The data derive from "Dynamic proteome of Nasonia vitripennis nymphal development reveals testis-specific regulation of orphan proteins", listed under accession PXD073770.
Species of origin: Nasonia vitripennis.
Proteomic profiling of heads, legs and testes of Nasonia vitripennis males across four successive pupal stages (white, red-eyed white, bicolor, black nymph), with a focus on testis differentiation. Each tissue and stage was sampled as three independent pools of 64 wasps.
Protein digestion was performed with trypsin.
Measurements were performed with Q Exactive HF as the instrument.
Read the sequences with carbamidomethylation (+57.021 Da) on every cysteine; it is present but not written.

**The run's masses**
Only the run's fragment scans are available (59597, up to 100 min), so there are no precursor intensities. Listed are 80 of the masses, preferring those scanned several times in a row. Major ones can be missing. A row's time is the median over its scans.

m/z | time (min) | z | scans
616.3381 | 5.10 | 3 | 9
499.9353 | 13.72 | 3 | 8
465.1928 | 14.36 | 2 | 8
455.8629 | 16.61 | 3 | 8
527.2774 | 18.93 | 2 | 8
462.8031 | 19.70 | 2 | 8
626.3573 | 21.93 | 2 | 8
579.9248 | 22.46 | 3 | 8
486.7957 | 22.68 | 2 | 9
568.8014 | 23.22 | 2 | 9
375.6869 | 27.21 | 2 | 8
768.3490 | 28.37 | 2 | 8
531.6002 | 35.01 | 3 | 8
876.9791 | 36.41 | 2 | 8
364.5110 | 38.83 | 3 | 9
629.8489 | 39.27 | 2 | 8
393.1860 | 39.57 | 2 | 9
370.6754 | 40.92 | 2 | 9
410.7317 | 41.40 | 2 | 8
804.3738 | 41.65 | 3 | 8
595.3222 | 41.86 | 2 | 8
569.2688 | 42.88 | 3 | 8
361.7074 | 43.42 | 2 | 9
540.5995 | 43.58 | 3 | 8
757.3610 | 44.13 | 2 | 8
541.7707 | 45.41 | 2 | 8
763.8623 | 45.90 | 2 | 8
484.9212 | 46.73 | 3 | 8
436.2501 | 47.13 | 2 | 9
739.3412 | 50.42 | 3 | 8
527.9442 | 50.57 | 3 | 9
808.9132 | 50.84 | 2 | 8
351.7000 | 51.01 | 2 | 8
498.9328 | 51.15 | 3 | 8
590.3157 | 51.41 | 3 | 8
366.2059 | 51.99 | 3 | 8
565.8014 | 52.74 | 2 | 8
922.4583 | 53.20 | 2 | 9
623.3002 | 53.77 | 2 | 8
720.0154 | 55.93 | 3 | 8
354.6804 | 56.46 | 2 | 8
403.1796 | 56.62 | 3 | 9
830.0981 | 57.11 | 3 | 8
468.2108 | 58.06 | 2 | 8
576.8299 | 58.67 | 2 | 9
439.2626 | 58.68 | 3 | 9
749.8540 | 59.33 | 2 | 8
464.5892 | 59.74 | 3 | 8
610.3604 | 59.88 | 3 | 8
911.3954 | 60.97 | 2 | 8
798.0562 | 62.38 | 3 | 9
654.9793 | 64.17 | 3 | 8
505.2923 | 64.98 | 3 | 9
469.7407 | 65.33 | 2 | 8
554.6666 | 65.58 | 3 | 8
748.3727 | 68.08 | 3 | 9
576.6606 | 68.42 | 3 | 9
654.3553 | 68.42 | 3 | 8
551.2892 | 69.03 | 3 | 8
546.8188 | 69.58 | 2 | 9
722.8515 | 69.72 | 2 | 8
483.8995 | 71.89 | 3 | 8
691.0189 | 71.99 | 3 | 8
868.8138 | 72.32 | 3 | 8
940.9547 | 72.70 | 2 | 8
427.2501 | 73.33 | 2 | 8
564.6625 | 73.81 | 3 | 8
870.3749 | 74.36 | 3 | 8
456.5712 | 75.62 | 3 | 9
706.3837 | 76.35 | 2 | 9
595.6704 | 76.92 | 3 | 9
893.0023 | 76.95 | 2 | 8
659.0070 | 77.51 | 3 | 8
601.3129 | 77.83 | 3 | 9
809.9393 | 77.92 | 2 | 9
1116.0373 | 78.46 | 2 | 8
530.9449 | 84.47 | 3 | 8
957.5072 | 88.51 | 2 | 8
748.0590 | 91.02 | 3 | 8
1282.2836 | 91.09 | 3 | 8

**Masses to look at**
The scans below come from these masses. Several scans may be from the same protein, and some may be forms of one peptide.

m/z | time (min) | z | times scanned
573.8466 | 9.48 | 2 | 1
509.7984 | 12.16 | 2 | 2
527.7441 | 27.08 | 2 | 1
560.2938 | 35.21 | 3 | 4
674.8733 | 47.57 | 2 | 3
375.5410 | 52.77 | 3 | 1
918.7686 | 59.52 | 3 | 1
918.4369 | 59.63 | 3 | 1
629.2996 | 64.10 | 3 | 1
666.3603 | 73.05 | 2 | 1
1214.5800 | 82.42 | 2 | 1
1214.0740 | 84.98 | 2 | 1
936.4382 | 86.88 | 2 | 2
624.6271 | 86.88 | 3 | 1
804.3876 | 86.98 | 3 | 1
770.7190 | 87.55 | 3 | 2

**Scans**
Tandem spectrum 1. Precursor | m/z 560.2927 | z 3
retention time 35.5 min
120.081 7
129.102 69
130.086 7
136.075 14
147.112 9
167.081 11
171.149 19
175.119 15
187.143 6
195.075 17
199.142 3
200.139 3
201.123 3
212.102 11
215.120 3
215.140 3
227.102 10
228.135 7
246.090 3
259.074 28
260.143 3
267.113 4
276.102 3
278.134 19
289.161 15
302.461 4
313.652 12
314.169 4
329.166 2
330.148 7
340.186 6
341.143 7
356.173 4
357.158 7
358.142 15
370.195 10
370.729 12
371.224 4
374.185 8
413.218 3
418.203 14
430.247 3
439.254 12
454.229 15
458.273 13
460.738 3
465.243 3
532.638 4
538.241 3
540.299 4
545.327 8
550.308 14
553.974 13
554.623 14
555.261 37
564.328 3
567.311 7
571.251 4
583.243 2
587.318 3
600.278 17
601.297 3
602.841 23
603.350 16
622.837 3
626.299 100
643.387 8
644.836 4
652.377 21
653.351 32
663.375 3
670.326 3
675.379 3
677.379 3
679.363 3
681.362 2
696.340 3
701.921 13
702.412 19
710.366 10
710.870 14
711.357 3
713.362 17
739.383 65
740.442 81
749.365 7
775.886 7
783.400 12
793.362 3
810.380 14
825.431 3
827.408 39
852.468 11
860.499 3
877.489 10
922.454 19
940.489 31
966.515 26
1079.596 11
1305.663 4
Labelled peaks: 175.12 y1 | 289.16 y2 | 418.20 y3 | 555.26 y4 | 278.13 y4++ | 626.30 y5 | 313.65 y5++ | 739.38 y6 | 370.20 y6++ | 852.47 y7 | 966.52 y8 | 1079.60 y9 | 540.30 y9++ | 653.35 y11++ | 710.37 y12++ | 775.89 y13++ | 260.14 b2 | 374.19 b3 | 600.28 b5 | 713.36 b6 | 827.41 b7 | 940.49 b8 | 538.24 y4-NH3 | 644.84 y11-NH3++ | 356.17 b3-H2O | 357.16 b3-NH3 | 696.34 b6-NH3 | 810.38 b7-NH3 | 554.62 prec-NH3+++ | 200.14 int(IN-CO) | 212.10 int(NP) | 227.10 int(PE) | 228.14 int(IN) | 246.09 int(MN) | 340.19 int(PEI) | 341.14 int(NPE) | 454.23 int(NPEI) | 567.31 int(PEINI) | 710.87 y12++ iso1
Call: KMNPEINIIAHENR
Match confidence: 99%
Alternatives: nothing close
Source protein: E1 ubiquitin-activating enzyme (A0A7M7T829)

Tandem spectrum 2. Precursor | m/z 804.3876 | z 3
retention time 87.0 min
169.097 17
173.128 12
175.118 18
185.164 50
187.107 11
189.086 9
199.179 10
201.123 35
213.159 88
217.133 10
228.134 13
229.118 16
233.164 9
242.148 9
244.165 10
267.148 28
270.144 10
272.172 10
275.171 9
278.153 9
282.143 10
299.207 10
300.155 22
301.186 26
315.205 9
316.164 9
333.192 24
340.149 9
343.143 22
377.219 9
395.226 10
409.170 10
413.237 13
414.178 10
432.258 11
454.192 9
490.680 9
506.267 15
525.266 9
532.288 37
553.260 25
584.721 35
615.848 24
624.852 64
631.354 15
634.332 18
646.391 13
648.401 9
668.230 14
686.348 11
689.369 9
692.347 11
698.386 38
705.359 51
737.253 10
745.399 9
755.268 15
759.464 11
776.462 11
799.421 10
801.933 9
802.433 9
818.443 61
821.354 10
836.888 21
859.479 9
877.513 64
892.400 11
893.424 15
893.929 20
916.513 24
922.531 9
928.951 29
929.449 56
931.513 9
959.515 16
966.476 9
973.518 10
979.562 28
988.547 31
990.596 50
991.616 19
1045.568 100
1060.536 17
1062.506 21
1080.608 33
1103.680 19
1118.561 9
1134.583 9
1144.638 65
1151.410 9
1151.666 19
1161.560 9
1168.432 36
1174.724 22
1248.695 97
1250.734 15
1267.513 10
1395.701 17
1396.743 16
Labelled peaks: 278.15 y2 | 377.22 y3 | 506.27 y4 | 634.33 y5 | 705.36 y6 | 818.44 y7 | 931.51 y8 | 988.55 y9 | 1045.57 y10 | 1144.64 y11 | 189.09 b2 | 668.23 b6 | 755.27 b7 | 1168.43 b11 | 1267.51 b12 | 737.25 b7-H2O | 1151.41 b11-NH3 | 228.13 int(GGI) | 343.14 int(PMN) | 414.18 int(PMNA)
Call: TSCGDFSPMNAVVGGIIAQEVMK
Match confidence: 99%
Alternatives: nothing close
Source protein: E1 ubiquitin-activating enzyme (A0A7M7T829)

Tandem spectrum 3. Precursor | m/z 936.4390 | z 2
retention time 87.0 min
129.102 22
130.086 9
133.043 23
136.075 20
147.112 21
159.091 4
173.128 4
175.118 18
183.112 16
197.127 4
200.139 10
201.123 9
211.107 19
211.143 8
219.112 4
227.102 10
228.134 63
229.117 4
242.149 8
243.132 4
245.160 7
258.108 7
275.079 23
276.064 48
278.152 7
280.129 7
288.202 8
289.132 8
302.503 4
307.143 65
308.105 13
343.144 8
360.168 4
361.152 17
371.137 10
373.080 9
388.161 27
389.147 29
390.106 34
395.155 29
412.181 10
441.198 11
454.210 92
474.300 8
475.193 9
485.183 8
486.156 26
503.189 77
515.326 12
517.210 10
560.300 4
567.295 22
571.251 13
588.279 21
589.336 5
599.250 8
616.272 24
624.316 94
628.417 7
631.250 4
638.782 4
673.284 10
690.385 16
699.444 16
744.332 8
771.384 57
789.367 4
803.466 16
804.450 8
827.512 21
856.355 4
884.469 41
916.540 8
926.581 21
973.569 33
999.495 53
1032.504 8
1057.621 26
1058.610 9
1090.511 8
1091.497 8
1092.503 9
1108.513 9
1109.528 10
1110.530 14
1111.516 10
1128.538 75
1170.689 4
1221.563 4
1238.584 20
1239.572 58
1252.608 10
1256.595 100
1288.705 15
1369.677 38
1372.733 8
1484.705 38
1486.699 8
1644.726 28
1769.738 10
Labelled peaks: 147.11 y1 | 307.14 y2 | 454.21 y3 | 567.30 y4 | 624.32 y5 | 771.38 y6 | 884.47 y7 | 999.50 y8 | 1128.54 y9 | 1256.60 y10 | 1369.68 y11 | 1484.71 y12 | 1644.73 y13 | 228.13 b2 | 388.16 b3 | 503.19 b4 | 616.27 b5 | 744.33 b6 | 129.10 y1-H2O | 130.09 y1-NH3 | 289.13 y2-H2O | 1110.53 y9-H2O | 1111.52 y9-NH3 | 1238.58 y10-H2O | 1239.57 y10-NH3 | 211.11 b2-NH3 | 371.14 b3-NH3 | 485.18 b4-H2O | 599.25 b5-NH3 | 856.36 b7-NH3 | 200.14 a2 | 360.17 a3 | 475.19 a4 | 588.28 a5 | 201.12 int(DI-CO) | 229.12 int(DI) | 242.15 int(IQ) | 258.11 int(QE) | 275.08 int(NC) | 276.06 int(CD) | 308.11 int(FC) | 389.15 int(CDI) | 390.11 int(NCD) | 517.21 int(CDIQ) | 133.04 imm. C(cam)
Call: LNCDIQEDLFGLFCK
Match confidence: 99%
Alternatives: nothing close
Source protein: E1 ubiquitin-activating enzyme (A0A7M7T829)

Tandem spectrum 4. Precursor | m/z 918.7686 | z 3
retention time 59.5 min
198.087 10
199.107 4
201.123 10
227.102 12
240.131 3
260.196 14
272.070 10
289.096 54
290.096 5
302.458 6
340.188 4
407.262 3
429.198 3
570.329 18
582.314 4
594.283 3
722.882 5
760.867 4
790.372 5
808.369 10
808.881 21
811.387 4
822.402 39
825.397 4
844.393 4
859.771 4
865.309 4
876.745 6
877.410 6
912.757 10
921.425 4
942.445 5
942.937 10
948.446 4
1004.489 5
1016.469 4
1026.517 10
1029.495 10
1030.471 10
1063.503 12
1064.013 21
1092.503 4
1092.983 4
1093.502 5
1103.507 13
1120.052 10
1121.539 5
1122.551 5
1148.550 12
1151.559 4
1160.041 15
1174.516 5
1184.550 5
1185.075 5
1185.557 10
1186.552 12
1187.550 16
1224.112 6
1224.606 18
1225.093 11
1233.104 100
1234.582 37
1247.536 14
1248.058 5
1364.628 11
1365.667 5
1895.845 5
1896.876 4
Labelled peaks: 260.20 y2 | 407.26 y3 | 570.33 y4 | 1364.63 y11 | 942.45 y15++ | 1063.50 y17++ | 1120.05 y18++ | 1233.10 y20++ | 822.40 y20+++ | 289.10 b2 | 1092.50 b18++ | 1247.54 b20++ | 1224.11 y20-H2O++ | 1224.61 y20-NH3++ | 272.07 b2-NH3 | 912.76 prec-NH3+++ | 340.19 int(PEI) | 1064.01 y17++ iso1
Call: CQPEINKENYLSEGSRYDYFIK as its M+1 isotope
Match confidence: 90%
Alternatives: nothing close
Source protein: E1 ubiquitin-activating enzyme (A0A7M7T829)

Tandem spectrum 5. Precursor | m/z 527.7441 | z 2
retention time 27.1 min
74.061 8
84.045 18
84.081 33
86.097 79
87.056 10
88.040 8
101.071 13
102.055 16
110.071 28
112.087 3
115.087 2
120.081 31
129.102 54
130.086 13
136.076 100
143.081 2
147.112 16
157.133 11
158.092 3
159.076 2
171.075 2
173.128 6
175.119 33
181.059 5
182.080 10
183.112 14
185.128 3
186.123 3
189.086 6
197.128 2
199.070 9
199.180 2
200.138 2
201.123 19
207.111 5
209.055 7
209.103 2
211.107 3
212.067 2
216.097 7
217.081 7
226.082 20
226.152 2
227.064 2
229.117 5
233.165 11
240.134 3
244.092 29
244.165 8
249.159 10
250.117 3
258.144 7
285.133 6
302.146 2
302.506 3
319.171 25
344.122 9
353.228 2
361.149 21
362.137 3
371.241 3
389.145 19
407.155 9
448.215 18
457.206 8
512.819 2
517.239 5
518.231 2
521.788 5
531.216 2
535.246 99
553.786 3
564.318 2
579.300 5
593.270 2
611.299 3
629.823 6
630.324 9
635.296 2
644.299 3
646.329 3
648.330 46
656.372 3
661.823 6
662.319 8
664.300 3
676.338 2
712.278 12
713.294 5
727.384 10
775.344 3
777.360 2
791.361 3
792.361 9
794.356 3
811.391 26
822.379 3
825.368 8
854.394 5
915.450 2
Labelled peaks: 175.12 y1 | 319.17 y3 | 448.22 y4 | 535.25 y5 | 648.33 y6 | 811.39 y7 | 244.09 b2 | 407.16 b3 | 158.09 y1-NH3 | 302.15 y3-NH3 | 517.24 y5-H2O | 630.32 y6-H2O | 226.08 b2-H2O | 227.06 b2-NH3 | 389.15 b3-H2O | 102.06 a1 | 216.10 a2 | 173.13 int(LS-CO) | 183.11 int(LS-H2O) | 189.09 int(SE-CO) | 199.07 int(SE-H2O) | 201.12 int(LS) | 217.08 int(SE) | 84.05 imm. E-H2O | 86.10 imm. L/I | 87.06 imm. N | 112.09 imm. R-NH3 | 136.08 imm. Y
Call: ENYLSEGSR
Match confidence: 99%
Alternatives: nothing close
Source protein: E1 ubiquitin-activating enzyme (A0A7M7T829)

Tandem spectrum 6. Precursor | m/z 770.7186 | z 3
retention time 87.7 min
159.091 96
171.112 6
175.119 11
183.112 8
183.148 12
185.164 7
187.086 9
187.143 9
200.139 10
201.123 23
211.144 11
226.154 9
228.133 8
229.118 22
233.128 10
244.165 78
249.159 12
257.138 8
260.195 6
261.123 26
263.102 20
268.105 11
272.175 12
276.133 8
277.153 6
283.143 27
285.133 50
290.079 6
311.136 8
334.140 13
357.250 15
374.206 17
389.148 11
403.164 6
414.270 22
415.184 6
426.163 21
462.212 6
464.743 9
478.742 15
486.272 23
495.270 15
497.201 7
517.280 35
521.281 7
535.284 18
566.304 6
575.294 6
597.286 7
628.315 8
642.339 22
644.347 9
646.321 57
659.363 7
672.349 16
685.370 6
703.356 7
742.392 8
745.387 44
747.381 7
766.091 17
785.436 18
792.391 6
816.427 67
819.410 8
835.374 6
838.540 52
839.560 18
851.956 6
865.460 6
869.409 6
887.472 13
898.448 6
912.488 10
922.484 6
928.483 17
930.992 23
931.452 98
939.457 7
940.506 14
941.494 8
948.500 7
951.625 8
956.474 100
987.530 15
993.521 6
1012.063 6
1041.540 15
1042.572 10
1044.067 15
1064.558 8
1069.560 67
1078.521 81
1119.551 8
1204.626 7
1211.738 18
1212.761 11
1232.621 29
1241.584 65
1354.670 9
Labelled peaks: 244.17 y2 | 357.25 y3 | 517.28 y4 | 646.32 y5 | 745.39 y6 | 816.43 y7 | 931.45 y8 | 1078.52 y9 | 1241.58 y10 | 1354.67 y11 | 285.13 b2 | 495.27 b4 | 642.34 b5 | 956.47 b7 | 478.74 b7++ | 1069.56 b8 | 535.28 b8++ | 1232.62 b9 | 226.15 y2-H2O | 628.32 y5-H2O | 939.46 b7-NH3 | 257.14 a2 | 928.48 a7 | 1204.63 a9 | 171.11 int(AV) | 183.15 int(PI-CO) | 201.12 int(VE-CO) | 211.14 int(PI) | 229.12 int(VE) | 249.16 int(LY-CO) | 263.10 int(FD) | 276.13 int(FQ) | 277.15 int(LY) | 283.14 int(YF-CO) | 290.08 int(EC) | 311.14 int(YF) | 334.14 int(FDA) | 389.15 int(VEC) | 403.16 int(ECL) | 415.18 int(DAVE) | 426.16 int(YFD) | 462.21 int(FQW) | 486.27 int(PIFQ) | 497.20 int(YFDA) | 575.29 int(IFQW) | 672.35 int(PIFQW) | 785.44 int(PIFQWL) | 159.09 imm. W
Call: FHPIFQWLYFDAVECLPK
Match confidence: 99%
Alternatives: nothing close
Source protein: E1 ubiquitin-activating enzyme (A0A7M7T829)

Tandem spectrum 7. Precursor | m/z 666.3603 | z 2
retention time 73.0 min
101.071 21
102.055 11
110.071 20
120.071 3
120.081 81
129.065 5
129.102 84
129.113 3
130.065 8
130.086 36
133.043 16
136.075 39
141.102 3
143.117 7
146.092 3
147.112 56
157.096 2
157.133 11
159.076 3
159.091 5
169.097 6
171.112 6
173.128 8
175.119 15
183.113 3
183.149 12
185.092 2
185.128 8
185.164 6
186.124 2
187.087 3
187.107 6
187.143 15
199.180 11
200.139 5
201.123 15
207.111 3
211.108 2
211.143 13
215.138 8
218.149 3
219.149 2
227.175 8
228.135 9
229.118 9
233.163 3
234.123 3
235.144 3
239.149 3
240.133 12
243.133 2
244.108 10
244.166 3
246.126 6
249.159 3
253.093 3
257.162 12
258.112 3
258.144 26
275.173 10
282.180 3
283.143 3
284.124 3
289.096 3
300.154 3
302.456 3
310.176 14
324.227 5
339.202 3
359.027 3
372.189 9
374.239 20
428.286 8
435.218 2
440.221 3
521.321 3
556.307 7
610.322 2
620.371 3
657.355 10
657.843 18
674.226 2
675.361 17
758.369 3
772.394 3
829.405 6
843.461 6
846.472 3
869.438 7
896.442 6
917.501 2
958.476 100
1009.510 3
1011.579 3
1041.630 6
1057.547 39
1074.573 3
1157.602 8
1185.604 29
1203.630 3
Labelled peaks: 147.11 y1 | 275.17 y2 | 374.24 y3 | 657.36 y6 | 372.19 b3 | 675.36 b5 | 958.48 b8 | 1057.55 b9 | 1185.60 b10 | 129.10 y1-H2O | 130.09 y1-NH3 | 257.16 y2-H2O | 258.14 y2-NH3 | 1157.60 a10 | 657.84 prec-NH3++ | 141.10 int(PA-CO) | 169.10 int(PA) | 200.14 int(VQ-CO) | 228.14 int(VQ) | 284.12 int(PAD) | 440.22 int(RPAD) | 101.07 imm. Q | 120.08 imm. F | 129.11 imm. R
Call: [Gln->pyro-Glu]-QFLFRPADVQK
Match confidence: 99%
Alternatives: nothing close
Source protein: E1 ubiquitin-activating enzyme (A0A7M7T829)

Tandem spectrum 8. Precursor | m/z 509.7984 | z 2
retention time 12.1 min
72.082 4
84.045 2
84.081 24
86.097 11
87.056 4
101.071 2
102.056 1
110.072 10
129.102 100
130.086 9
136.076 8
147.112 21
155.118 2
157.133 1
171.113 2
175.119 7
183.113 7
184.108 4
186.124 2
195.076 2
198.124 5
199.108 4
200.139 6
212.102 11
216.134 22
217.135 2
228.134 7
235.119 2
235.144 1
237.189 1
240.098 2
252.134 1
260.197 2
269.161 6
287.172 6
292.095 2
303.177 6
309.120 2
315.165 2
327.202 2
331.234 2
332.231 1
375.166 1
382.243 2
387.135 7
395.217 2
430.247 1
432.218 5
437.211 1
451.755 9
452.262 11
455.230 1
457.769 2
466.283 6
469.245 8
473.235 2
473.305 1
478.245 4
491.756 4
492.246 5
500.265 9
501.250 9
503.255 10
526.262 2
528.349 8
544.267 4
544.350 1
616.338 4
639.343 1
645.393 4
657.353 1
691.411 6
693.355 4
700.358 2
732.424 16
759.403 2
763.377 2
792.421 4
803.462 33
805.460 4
Labelled peaks: 147.11 y1 | 260.20 y2 | 331.23 y3 | 473.31 y5 | 544.35 y6 | 645.39 y7 | 732.42 y8 | 803.46 y9 | 466.28 y10++ | 216.13 b2 | 287.17 b3 | 759.40 b9 | 129.10 y1-H2O | 130.09 y1-NH3 | 457.77 y10-NH3++ | 198.12 b2-H2O | 199.11 b2-NH3 | 269.16 b3-H2O | 315.17 int(TAAA) | 327.20 int(AAAI) | 84.08 imm. K-NH3 | 86.10 imm. L/I
Call: SKASTAAAAIK
Match confidence: 99%
Alternatives: nothing close
Source protein: E1 ubiquitin-activating enzyme (A0A7M7T829)
Apparently also in the isolation window: QQM[Oxidation]IAEQR, 2+, precursor 510.25. Ions: 175.12 y1 | 303.18 y2 | 432.22 y3 | 503.26 y4 | 616.34 y5 | 763.38 y6

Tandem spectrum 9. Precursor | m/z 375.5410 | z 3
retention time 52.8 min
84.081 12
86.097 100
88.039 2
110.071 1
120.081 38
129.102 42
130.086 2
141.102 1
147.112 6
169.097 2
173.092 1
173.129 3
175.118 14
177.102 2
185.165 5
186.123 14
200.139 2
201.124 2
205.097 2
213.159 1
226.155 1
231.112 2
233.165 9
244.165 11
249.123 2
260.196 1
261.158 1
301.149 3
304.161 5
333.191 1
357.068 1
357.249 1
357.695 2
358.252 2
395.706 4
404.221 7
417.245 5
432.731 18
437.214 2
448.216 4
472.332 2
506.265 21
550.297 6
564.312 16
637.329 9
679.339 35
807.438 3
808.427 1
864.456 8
Labelled peaks: 175.12 y1 | 304.16 y2 | 417.25 y3 | 564.31 y4 | 679.34 y5 | 807.44 y6 | 404.22 y6++ | 864.46 y7 | 432.73 y7++ | 506.27 y8++ | 261.16 b2 | 395.71 y6-NH3++ | 233.17 a2 | 177.10 int(FG-CO) | 186.12 int(GK) | 205.10 int(FG) | 301.15 int(GKD) | 333.19 int(FGK) | 448.22 int(FGKD) | 84.08 imm. K-NH3 | 86.10 imm. L/I | 88.04 imm. D | 120.08 imm. F
Call: IFGKDFLER
Match confidence: 99%
Alternatives: nothing close
Source protein: E1 ubiquitin-activating enzyme (A0A7M7T829)

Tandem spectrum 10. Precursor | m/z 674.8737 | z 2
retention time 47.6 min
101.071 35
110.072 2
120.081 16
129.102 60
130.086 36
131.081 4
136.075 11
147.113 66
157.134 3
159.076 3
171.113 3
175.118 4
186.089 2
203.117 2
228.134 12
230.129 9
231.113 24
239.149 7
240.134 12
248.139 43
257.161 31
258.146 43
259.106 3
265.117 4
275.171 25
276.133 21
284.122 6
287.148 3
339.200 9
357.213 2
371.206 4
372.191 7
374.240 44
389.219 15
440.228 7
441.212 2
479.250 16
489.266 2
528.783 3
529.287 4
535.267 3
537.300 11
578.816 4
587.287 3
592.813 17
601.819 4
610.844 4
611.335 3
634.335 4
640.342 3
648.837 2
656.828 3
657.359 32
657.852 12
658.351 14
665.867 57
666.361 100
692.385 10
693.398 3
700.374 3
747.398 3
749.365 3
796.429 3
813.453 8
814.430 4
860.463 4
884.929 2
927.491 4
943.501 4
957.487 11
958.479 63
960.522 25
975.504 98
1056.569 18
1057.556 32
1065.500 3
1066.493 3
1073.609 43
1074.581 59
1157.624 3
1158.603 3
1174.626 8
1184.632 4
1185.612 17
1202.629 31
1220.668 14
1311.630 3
Relative to scan 7, this peptide measures about 17.03 Da heavier. The peaks in common include scan 7's y1, y2, y3 and y6. Moved by the same mass: that scan's b3 to 389.22, b5 to 692.39, b8 to 975.50, b9 to 1074.58, b10 to 1202.63.
Labelled peaks: 147.11 y1 | 275.17 y2 | 374.24 y3 | 489.27 y4 | 657.36 y6 | 813.45 y7 | 960.52 y8 | 1073.61 y9 | 537.30 y9++ | 1220.67 y10 | 610.84 y10++ | 276.13 b2 | 389.22 b3 | 692.39 b5 | 860.46 b7 | 975.50 b8 | 1074.58 b9 | 1202.63 b10 | 601.82 b10++ | 129.10 y1-H2O | 130.09 y1-NH3 | 257.16 y2-H2O | 258.15 y2-NH3 | 357.21 y3-NH3 | 796.43 y7-NH3 | 943.50 y8-NH3 | 259.11 b2-NH3 | 371.21 b3-H2O | 372.19 b3-NH3 | 957.49 b8-H2O | 958.48 b8-NH3 | 479.25 b8-H2O++ | 1056.57 b9-H2O | 1057.56 b9-NH3 | 528.78 b9-H2O++ | 529.29 b9-NH3++ | 1184.63 b10-H2O | 1185.61 b10-NH3 | 592.81 b10-H2O++ | 101.07 a1 | 248.14 a2 | 665.87 prec-H2O++ | 666.36 prec-NH3++ | 228.13 int(VQ) | 284.12 int(PAD) | 120.08 imm. F
Call: QFLFRPADVQK
Match confidence: 99%
Alternatives: nothing close
Source protein: E1 ubiquitin-activating enzyme (A0A7M7T829)

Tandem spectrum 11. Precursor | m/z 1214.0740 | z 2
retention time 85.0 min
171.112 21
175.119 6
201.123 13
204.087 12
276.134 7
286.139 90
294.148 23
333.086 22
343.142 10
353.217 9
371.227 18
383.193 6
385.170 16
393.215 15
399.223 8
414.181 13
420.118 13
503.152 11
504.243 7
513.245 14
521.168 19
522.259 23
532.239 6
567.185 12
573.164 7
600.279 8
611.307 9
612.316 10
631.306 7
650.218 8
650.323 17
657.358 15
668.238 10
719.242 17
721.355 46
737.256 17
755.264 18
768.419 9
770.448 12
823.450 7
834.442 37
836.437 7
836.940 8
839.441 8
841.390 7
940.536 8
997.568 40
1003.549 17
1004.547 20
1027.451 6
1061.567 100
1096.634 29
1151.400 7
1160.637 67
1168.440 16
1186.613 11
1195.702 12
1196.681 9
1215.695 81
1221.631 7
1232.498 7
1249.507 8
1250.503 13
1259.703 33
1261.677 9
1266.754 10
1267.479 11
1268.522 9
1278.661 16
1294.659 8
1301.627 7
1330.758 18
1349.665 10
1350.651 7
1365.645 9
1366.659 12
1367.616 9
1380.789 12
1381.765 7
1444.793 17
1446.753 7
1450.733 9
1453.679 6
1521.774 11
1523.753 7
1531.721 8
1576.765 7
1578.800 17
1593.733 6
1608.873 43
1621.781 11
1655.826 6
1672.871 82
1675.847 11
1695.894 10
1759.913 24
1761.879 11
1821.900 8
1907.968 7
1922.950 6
Against scan 2, this peptide measures about 15.99 Da heavier. Recurring here: scan 2's b6, b7 and b11. Shifted by that mass: that scan's y2 to 294.15, y3 to 393.22, y4 to 522.26, y5 to 650.32, y6 to 721.36.
Labelled peaks: 294.15 y2 | 393.22 y3 | 522.26 y4 | 650.32 y5 | 721.36 y6 | 834.44 y7 | 1004.55 y9 | 1061.57 y10 | 1160.64 y11 | 1259.70 y12 | 1330.76 y13 | 1444.79 y14 | 1672.87 y16 | 836.94 y16++ | 1759.91 y17 | 521.17 b5 | 668.24 b6 | 755.26 b7 | 1168.44 b11 | 1593.73 b16 | 504.24 y4-H2O | 997.57 y10-CH4SO | 1096.63 y11-CH4SO | 1195.70 y12-CH4SO | 657.36 y13-NH3++ | 1380.79 y14-CH4SO | 1608.87 y16-CH4SO | 1655.83 y16-NH3 | 503.15 b5-H2O | 650.22 b6-H2O | 737.26 b7-H2O | 1151.40 b11-NH3 | 1249.51 b12-H2O | 1250.50 b12-NH3 | 171.11 int(AV) | 333.09 int(CGD) | 343.14 int(PMN) | 414.18 int(PMNA) | 420.12 int(SCGD) | 612.32 int(PMNAVV)
Call: TSCGDFSPMNAVVGGIIAQEVM[Oxidation]K
Match confidence: 99%
Alternatives: nothing close
Source protein: E1 ubiquitin-activating enzyme (A0A7M7T829)

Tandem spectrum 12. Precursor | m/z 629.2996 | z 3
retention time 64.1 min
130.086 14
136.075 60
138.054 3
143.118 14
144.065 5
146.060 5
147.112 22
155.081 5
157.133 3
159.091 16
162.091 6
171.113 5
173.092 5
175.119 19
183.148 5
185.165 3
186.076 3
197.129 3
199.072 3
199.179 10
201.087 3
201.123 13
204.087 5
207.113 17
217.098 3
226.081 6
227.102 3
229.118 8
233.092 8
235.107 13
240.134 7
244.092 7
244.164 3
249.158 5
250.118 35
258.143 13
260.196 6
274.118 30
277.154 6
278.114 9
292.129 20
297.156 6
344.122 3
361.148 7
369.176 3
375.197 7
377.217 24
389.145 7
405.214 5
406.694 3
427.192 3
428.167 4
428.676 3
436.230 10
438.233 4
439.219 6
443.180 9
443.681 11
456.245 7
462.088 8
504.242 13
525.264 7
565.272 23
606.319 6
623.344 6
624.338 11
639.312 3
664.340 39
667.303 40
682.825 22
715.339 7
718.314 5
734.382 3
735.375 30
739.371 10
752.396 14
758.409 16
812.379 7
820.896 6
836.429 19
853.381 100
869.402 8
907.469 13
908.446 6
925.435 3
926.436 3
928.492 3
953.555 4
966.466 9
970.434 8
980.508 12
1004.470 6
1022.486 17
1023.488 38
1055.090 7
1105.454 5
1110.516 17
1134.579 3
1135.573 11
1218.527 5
Labelled peaks: 147.11 y1 | 260.20 y2 | 639.31 y10++ | 682.83 y11++ | 739.37 y12++ | 820.90 y13++ | 244.09 b2 | 130.09 y1-NH3 | 277.15 y4-NH3++ | 812.38 y13-NH3++ | 226.08 b2-H2O | 389.15 b3-H2O | 136.08 imm. Y
Call: ENYLSEGSRYDYFIK as its M+2 isotope
Match confidence: 85%
Alternatives: nothing close
Source protein: E1 ubiquitin-activating enzyme (A0A7M7T829)

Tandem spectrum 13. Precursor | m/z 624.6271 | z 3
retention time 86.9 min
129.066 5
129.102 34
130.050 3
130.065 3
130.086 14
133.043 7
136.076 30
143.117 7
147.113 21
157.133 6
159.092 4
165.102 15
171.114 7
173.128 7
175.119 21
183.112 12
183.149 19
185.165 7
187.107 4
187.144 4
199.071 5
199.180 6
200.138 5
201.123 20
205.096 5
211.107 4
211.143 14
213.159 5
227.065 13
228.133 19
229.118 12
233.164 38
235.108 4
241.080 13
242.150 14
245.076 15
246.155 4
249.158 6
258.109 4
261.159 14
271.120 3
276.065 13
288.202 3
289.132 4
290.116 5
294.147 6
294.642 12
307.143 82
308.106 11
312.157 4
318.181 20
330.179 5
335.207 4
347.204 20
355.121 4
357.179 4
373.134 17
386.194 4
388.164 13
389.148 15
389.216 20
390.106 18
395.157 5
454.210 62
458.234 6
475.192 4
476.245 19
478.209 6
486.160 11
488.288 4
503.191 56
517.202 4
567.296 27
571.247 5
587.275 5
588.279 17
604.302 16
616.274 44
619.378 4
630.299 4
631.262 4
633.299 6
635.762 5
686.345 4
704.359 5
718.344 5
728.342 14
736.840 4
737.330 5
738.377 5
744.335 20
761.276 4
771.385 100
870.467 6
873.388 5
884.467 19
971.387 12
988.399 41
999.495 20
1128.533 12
Same neutral mass as scan 3, in a different charge state and at about the same time. The peaks in common include that scan's y1, y2, y3, y4, y6, y7, y8 and y9.
Labelled peaks: 147.11 y1 | 307.14 y2 | 454.21 y3 | 567.30 y4 | 771.39 y6 | 386.19 y6++ | 884.47 y7 | 999.50 y8 | 1128.53 y9 | 228.13 b2 | 388.16 b3 | 503.19 b4 | 616.27 b5 | 744.34 b6 | 988.40 b8 | 129.10 y1-H2O | 130.09 y1-NH3 | 289.13 y2-H2O | 290.12 y2-NH3 | 211.11 b2-NH3 | 486.16 b4-NH3 | 200.14 a2 | 475.19 a4 | 588.28 a5 | 143.12 int(GL-CO) | 171.11 int(GL) | 201.12 int(DI-CO) | 205.10 int(FG) | 227.07 int(ED-H2O) | 229.12 int(DI) | 233.16 int(LF-CO) | 242.15 int(IQ) | 245.08 int(ED) | 258.11 int(QE) | 261.16 int(LF) | 276.07 int(CD) | 308.11 int(FC) | 318.18 int(LFG) | 355.12 int(QED-H2O) | 357.18 int(DIQ) | 373.13 int(QED) | 389.15 int(CDI) | 390.11 int(NCD) | 478.21 int(GLFC) | 133.04 imm. C(cam)
Call: LNCDIQEDLFGLFCK
Match confidence: 99%
Alternatives: nothing close
Source protein: E1 ubiquitin-activating enzyme (A0A7M7T829)

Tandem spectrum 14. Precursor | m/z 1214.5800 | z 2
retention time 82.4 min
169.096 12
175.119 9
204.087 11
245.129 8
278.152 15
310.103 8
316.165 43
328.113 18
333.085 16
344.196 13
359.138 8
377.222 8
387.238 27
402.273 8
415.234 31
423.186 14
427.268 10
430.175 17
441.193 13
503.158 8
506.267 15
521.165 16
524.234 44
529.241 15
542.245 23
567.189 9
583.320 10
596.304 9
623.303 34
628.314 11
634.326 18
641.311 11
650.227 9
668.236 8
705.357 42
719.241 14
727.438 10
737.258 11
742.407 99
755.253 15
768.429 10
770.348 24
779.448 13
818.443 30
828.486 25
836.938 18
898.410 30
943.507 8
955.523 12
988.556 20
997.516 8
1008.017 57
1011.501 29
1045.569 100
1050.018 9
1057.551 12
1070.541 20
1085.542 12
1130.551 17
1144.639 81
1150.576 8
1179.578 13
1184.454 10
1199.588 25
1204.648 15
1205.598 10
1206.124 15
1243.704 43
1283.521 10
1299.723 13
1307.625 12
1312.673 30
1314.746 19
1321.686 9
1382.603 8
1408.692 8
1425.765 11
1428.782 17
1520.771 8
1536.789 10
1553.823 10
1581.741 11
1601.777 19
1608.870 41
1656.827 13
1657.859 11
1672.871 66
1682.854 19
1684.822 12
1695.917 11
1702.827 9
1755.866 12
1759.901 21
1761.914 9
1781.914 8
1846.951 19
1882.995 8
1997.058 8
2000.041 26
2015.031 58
Labelled peaks: 278.15 y2 | 377.22 y3 | 506.27 y4 | 634.33 y5 | 705.36 y6 | 818.44 y7 | 988.56 y9 | 1045.57 y10 | 1144.64 y11 | 1243.70 y12 | 1314.75 y13 | 1428.78 y14 | 1672.87 y16 | 836.94 y16++ | 1759.90 y17 | 1011.50 y19++ | 521.17 b5 | 668.24 b6 | 1608.87 y16-CH4SO | 1695.92 y17-CH4SO | 2015.03 y20-CH4SO | 503.16 b5-H2O | 650.23 b6-H2O | 737.26 b7-H2O | 333.09 int(CGD) | 359.14 int(PM[Oxidation]N) | 430.18 int(PM[Oxidation]NA) | 529.24 int(PM[Oxidation]NAV) | 628.31 int(PM[Oxidation]NAVV)
Call: TSCGDFSPM[Oxidation]NAVVGGIIAQEVMK as its M+1 isotope
Match confidence: 98%
Alternatives: nothing close
Source protein: E1 ubiquitin-activating enzyme (A0A7M7T829)

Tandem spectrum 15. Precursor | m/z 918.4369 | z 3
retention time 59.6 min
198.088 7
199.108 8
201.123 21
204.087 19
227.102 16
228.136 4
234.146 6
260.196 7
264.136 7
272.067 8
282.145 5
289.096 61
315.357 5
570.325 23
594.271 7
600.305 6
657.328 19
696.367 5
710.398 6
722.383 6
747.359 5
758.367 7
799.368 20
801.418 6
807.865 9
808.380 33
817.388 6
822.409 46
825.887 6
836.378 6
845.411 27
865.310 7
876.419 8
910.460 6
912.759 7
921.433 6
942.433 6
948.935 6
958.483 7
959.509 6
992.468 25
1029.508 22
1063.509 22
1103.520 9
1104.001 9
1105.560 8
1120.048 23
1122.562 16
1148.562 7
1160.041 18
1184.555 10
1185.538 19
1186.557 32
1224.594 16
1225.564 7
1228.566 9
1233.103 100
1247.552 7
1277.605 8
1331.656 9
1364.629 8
Labelled peaks: 260.20 y2 | 570.33 y4 | 1148.56 y9 | 1277.61 y10 | 1364.63 y11 | 942.43 y15++ | 1063.51 y17++ | 1120.05 y18++ | 1184.56 y19++ | 1233.10 y20++ | 289.10 b2 | 1247.55 b20++ | 1224.59 y20-NH3++ | 272.07 b2-NH3 | 912.76 prec-NH3+++
Call: CQPEINKENYLSEGSRYDYFIK
Match confidence: 90%
Alternatives: nothing close
Source protein: E1 ubiquitin-activating enzyme (A0A7M7T829)

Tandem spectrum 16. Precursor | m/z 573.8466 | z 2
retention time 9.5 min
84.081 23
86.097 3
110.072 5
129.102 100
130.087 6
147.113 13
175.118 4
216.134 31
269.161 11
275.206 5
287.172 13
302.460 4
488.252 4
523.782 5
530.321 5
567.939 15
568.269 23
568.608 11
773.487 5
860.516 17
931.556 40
Against scan 8, the neutral mass is about 128.10 Da heavier. Recurring here: that scan's b2, b3 and y1. Moved by the same mass, divided by the ion's charge: that scan's y7 to 773.49 (y8 here), y8 to 860.52 (y9 here), y9 to 931.56 (y10 here), y10++ to 530.32 (y11++ here).
Labelled peaks: 147.11 y1 | 275.21 y2 | 773.49 y8 | 860.52 y9 | 931.56 y10 | 530.32 y11++ | 216.13 b2 | 287.17 b3 | 129.10 y1-H2O | 130.09 y1-NH3 | 269.16 b3-H2O | 84.08 imm. K-NH3 | 86.10 imm. L/I
Call: SKASTAAAAIKK
Match confidence: 99%
Alternatives: nothing close
Source protein: E1 ubiquitin-activating enzyme (A0A7M7T829)

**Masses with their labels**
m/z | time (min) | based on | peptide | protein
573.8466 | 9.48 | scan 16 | SKASTAAAAIKK | E1 ubiquitin-activating enzyme (A0A7M7T829)
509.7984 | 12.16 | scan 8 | SKASTAAAAIK | E1 ubiquitin-activating enzyme (A0A7M7T829)
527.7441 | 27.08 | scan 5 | ENYLSEGSR | E1 ubiquitin-activating enzyme (A0A7M7T829)
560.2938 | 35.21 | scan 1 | KMNPEINIIAHENR | E1 ubiquitin-activating enzyme (A0A7M7T829)
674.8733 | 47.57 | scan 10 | QFLFRPADVQK | E1 ubiquitin-activating enzyme (A0A7M7T829)
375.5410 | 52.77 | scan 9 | IFGKDFLER | E1 ubiquitin-activating enzyme (A0A7M7T829)
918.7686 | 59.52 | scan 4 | CQPEINKENYLSEGSRYDYFIK as its M+1 isotope | E1 ubiquitin-activating enzyme (A0A7M7T829)
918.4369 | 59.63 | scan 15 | CQPEINKENYLSEGSRYDYFIK | E1 ubiquitin-activating enzyme (A0A7M7T829)
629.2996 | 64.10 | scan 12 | ENYLSEGSRYDYFIK as its M+2 isotope | E1 ubiquitin-activating enzyme (A0A7M7T829)
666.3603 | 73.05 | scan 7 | [Gln->pyro-Glu]-QFLFRPADVQK | E1 ubiquitin-activating enzyme (A0A7M7T829)
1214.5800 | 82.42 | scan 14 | TSCGDFSPM[Oxidation]NAVVGGIIAQEVMK as its M+1 isotope | E1 ubiquitin-activating enzyme (A0A7M7T829)
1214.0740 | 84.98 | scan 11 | TSCGDFSPMNAVVGGIIAQEVM[Oxidation]K | E1 ubiquitin-activating enzyme (A0A7M7T829)
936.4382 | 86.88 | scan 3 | LNCDIQEDLFGLFCK | E1 ubiquitin-activating enzyme (A0A7M7T829)
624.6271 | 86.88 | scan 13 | LNCDIQEDLFGLFCK | E1 ubiquitin-activating enzyme (A0A7M7T829)
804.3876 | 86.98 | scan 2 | TSCGDFSPMNAVVGGIIAQEVMK | E1 ubiquitin-activating enzyme (A0A7M7T829)
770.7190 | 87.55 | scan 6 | FHPIFQWLYFDAVECLPK | E1 ubiquitin-activating enzyme (A0A7M7T829)

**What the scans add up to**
- Scans 1, 2, 3, 4, 5, 6, 7, 8, 9, 10, 11, 12, 13, 14, 15 and 16: 11 peptides of E1 ubiquitin-activating enzyme (A0A7M7T829). These scans cover residues 371-408, 414-462 and 512-547 of its 1050 residues.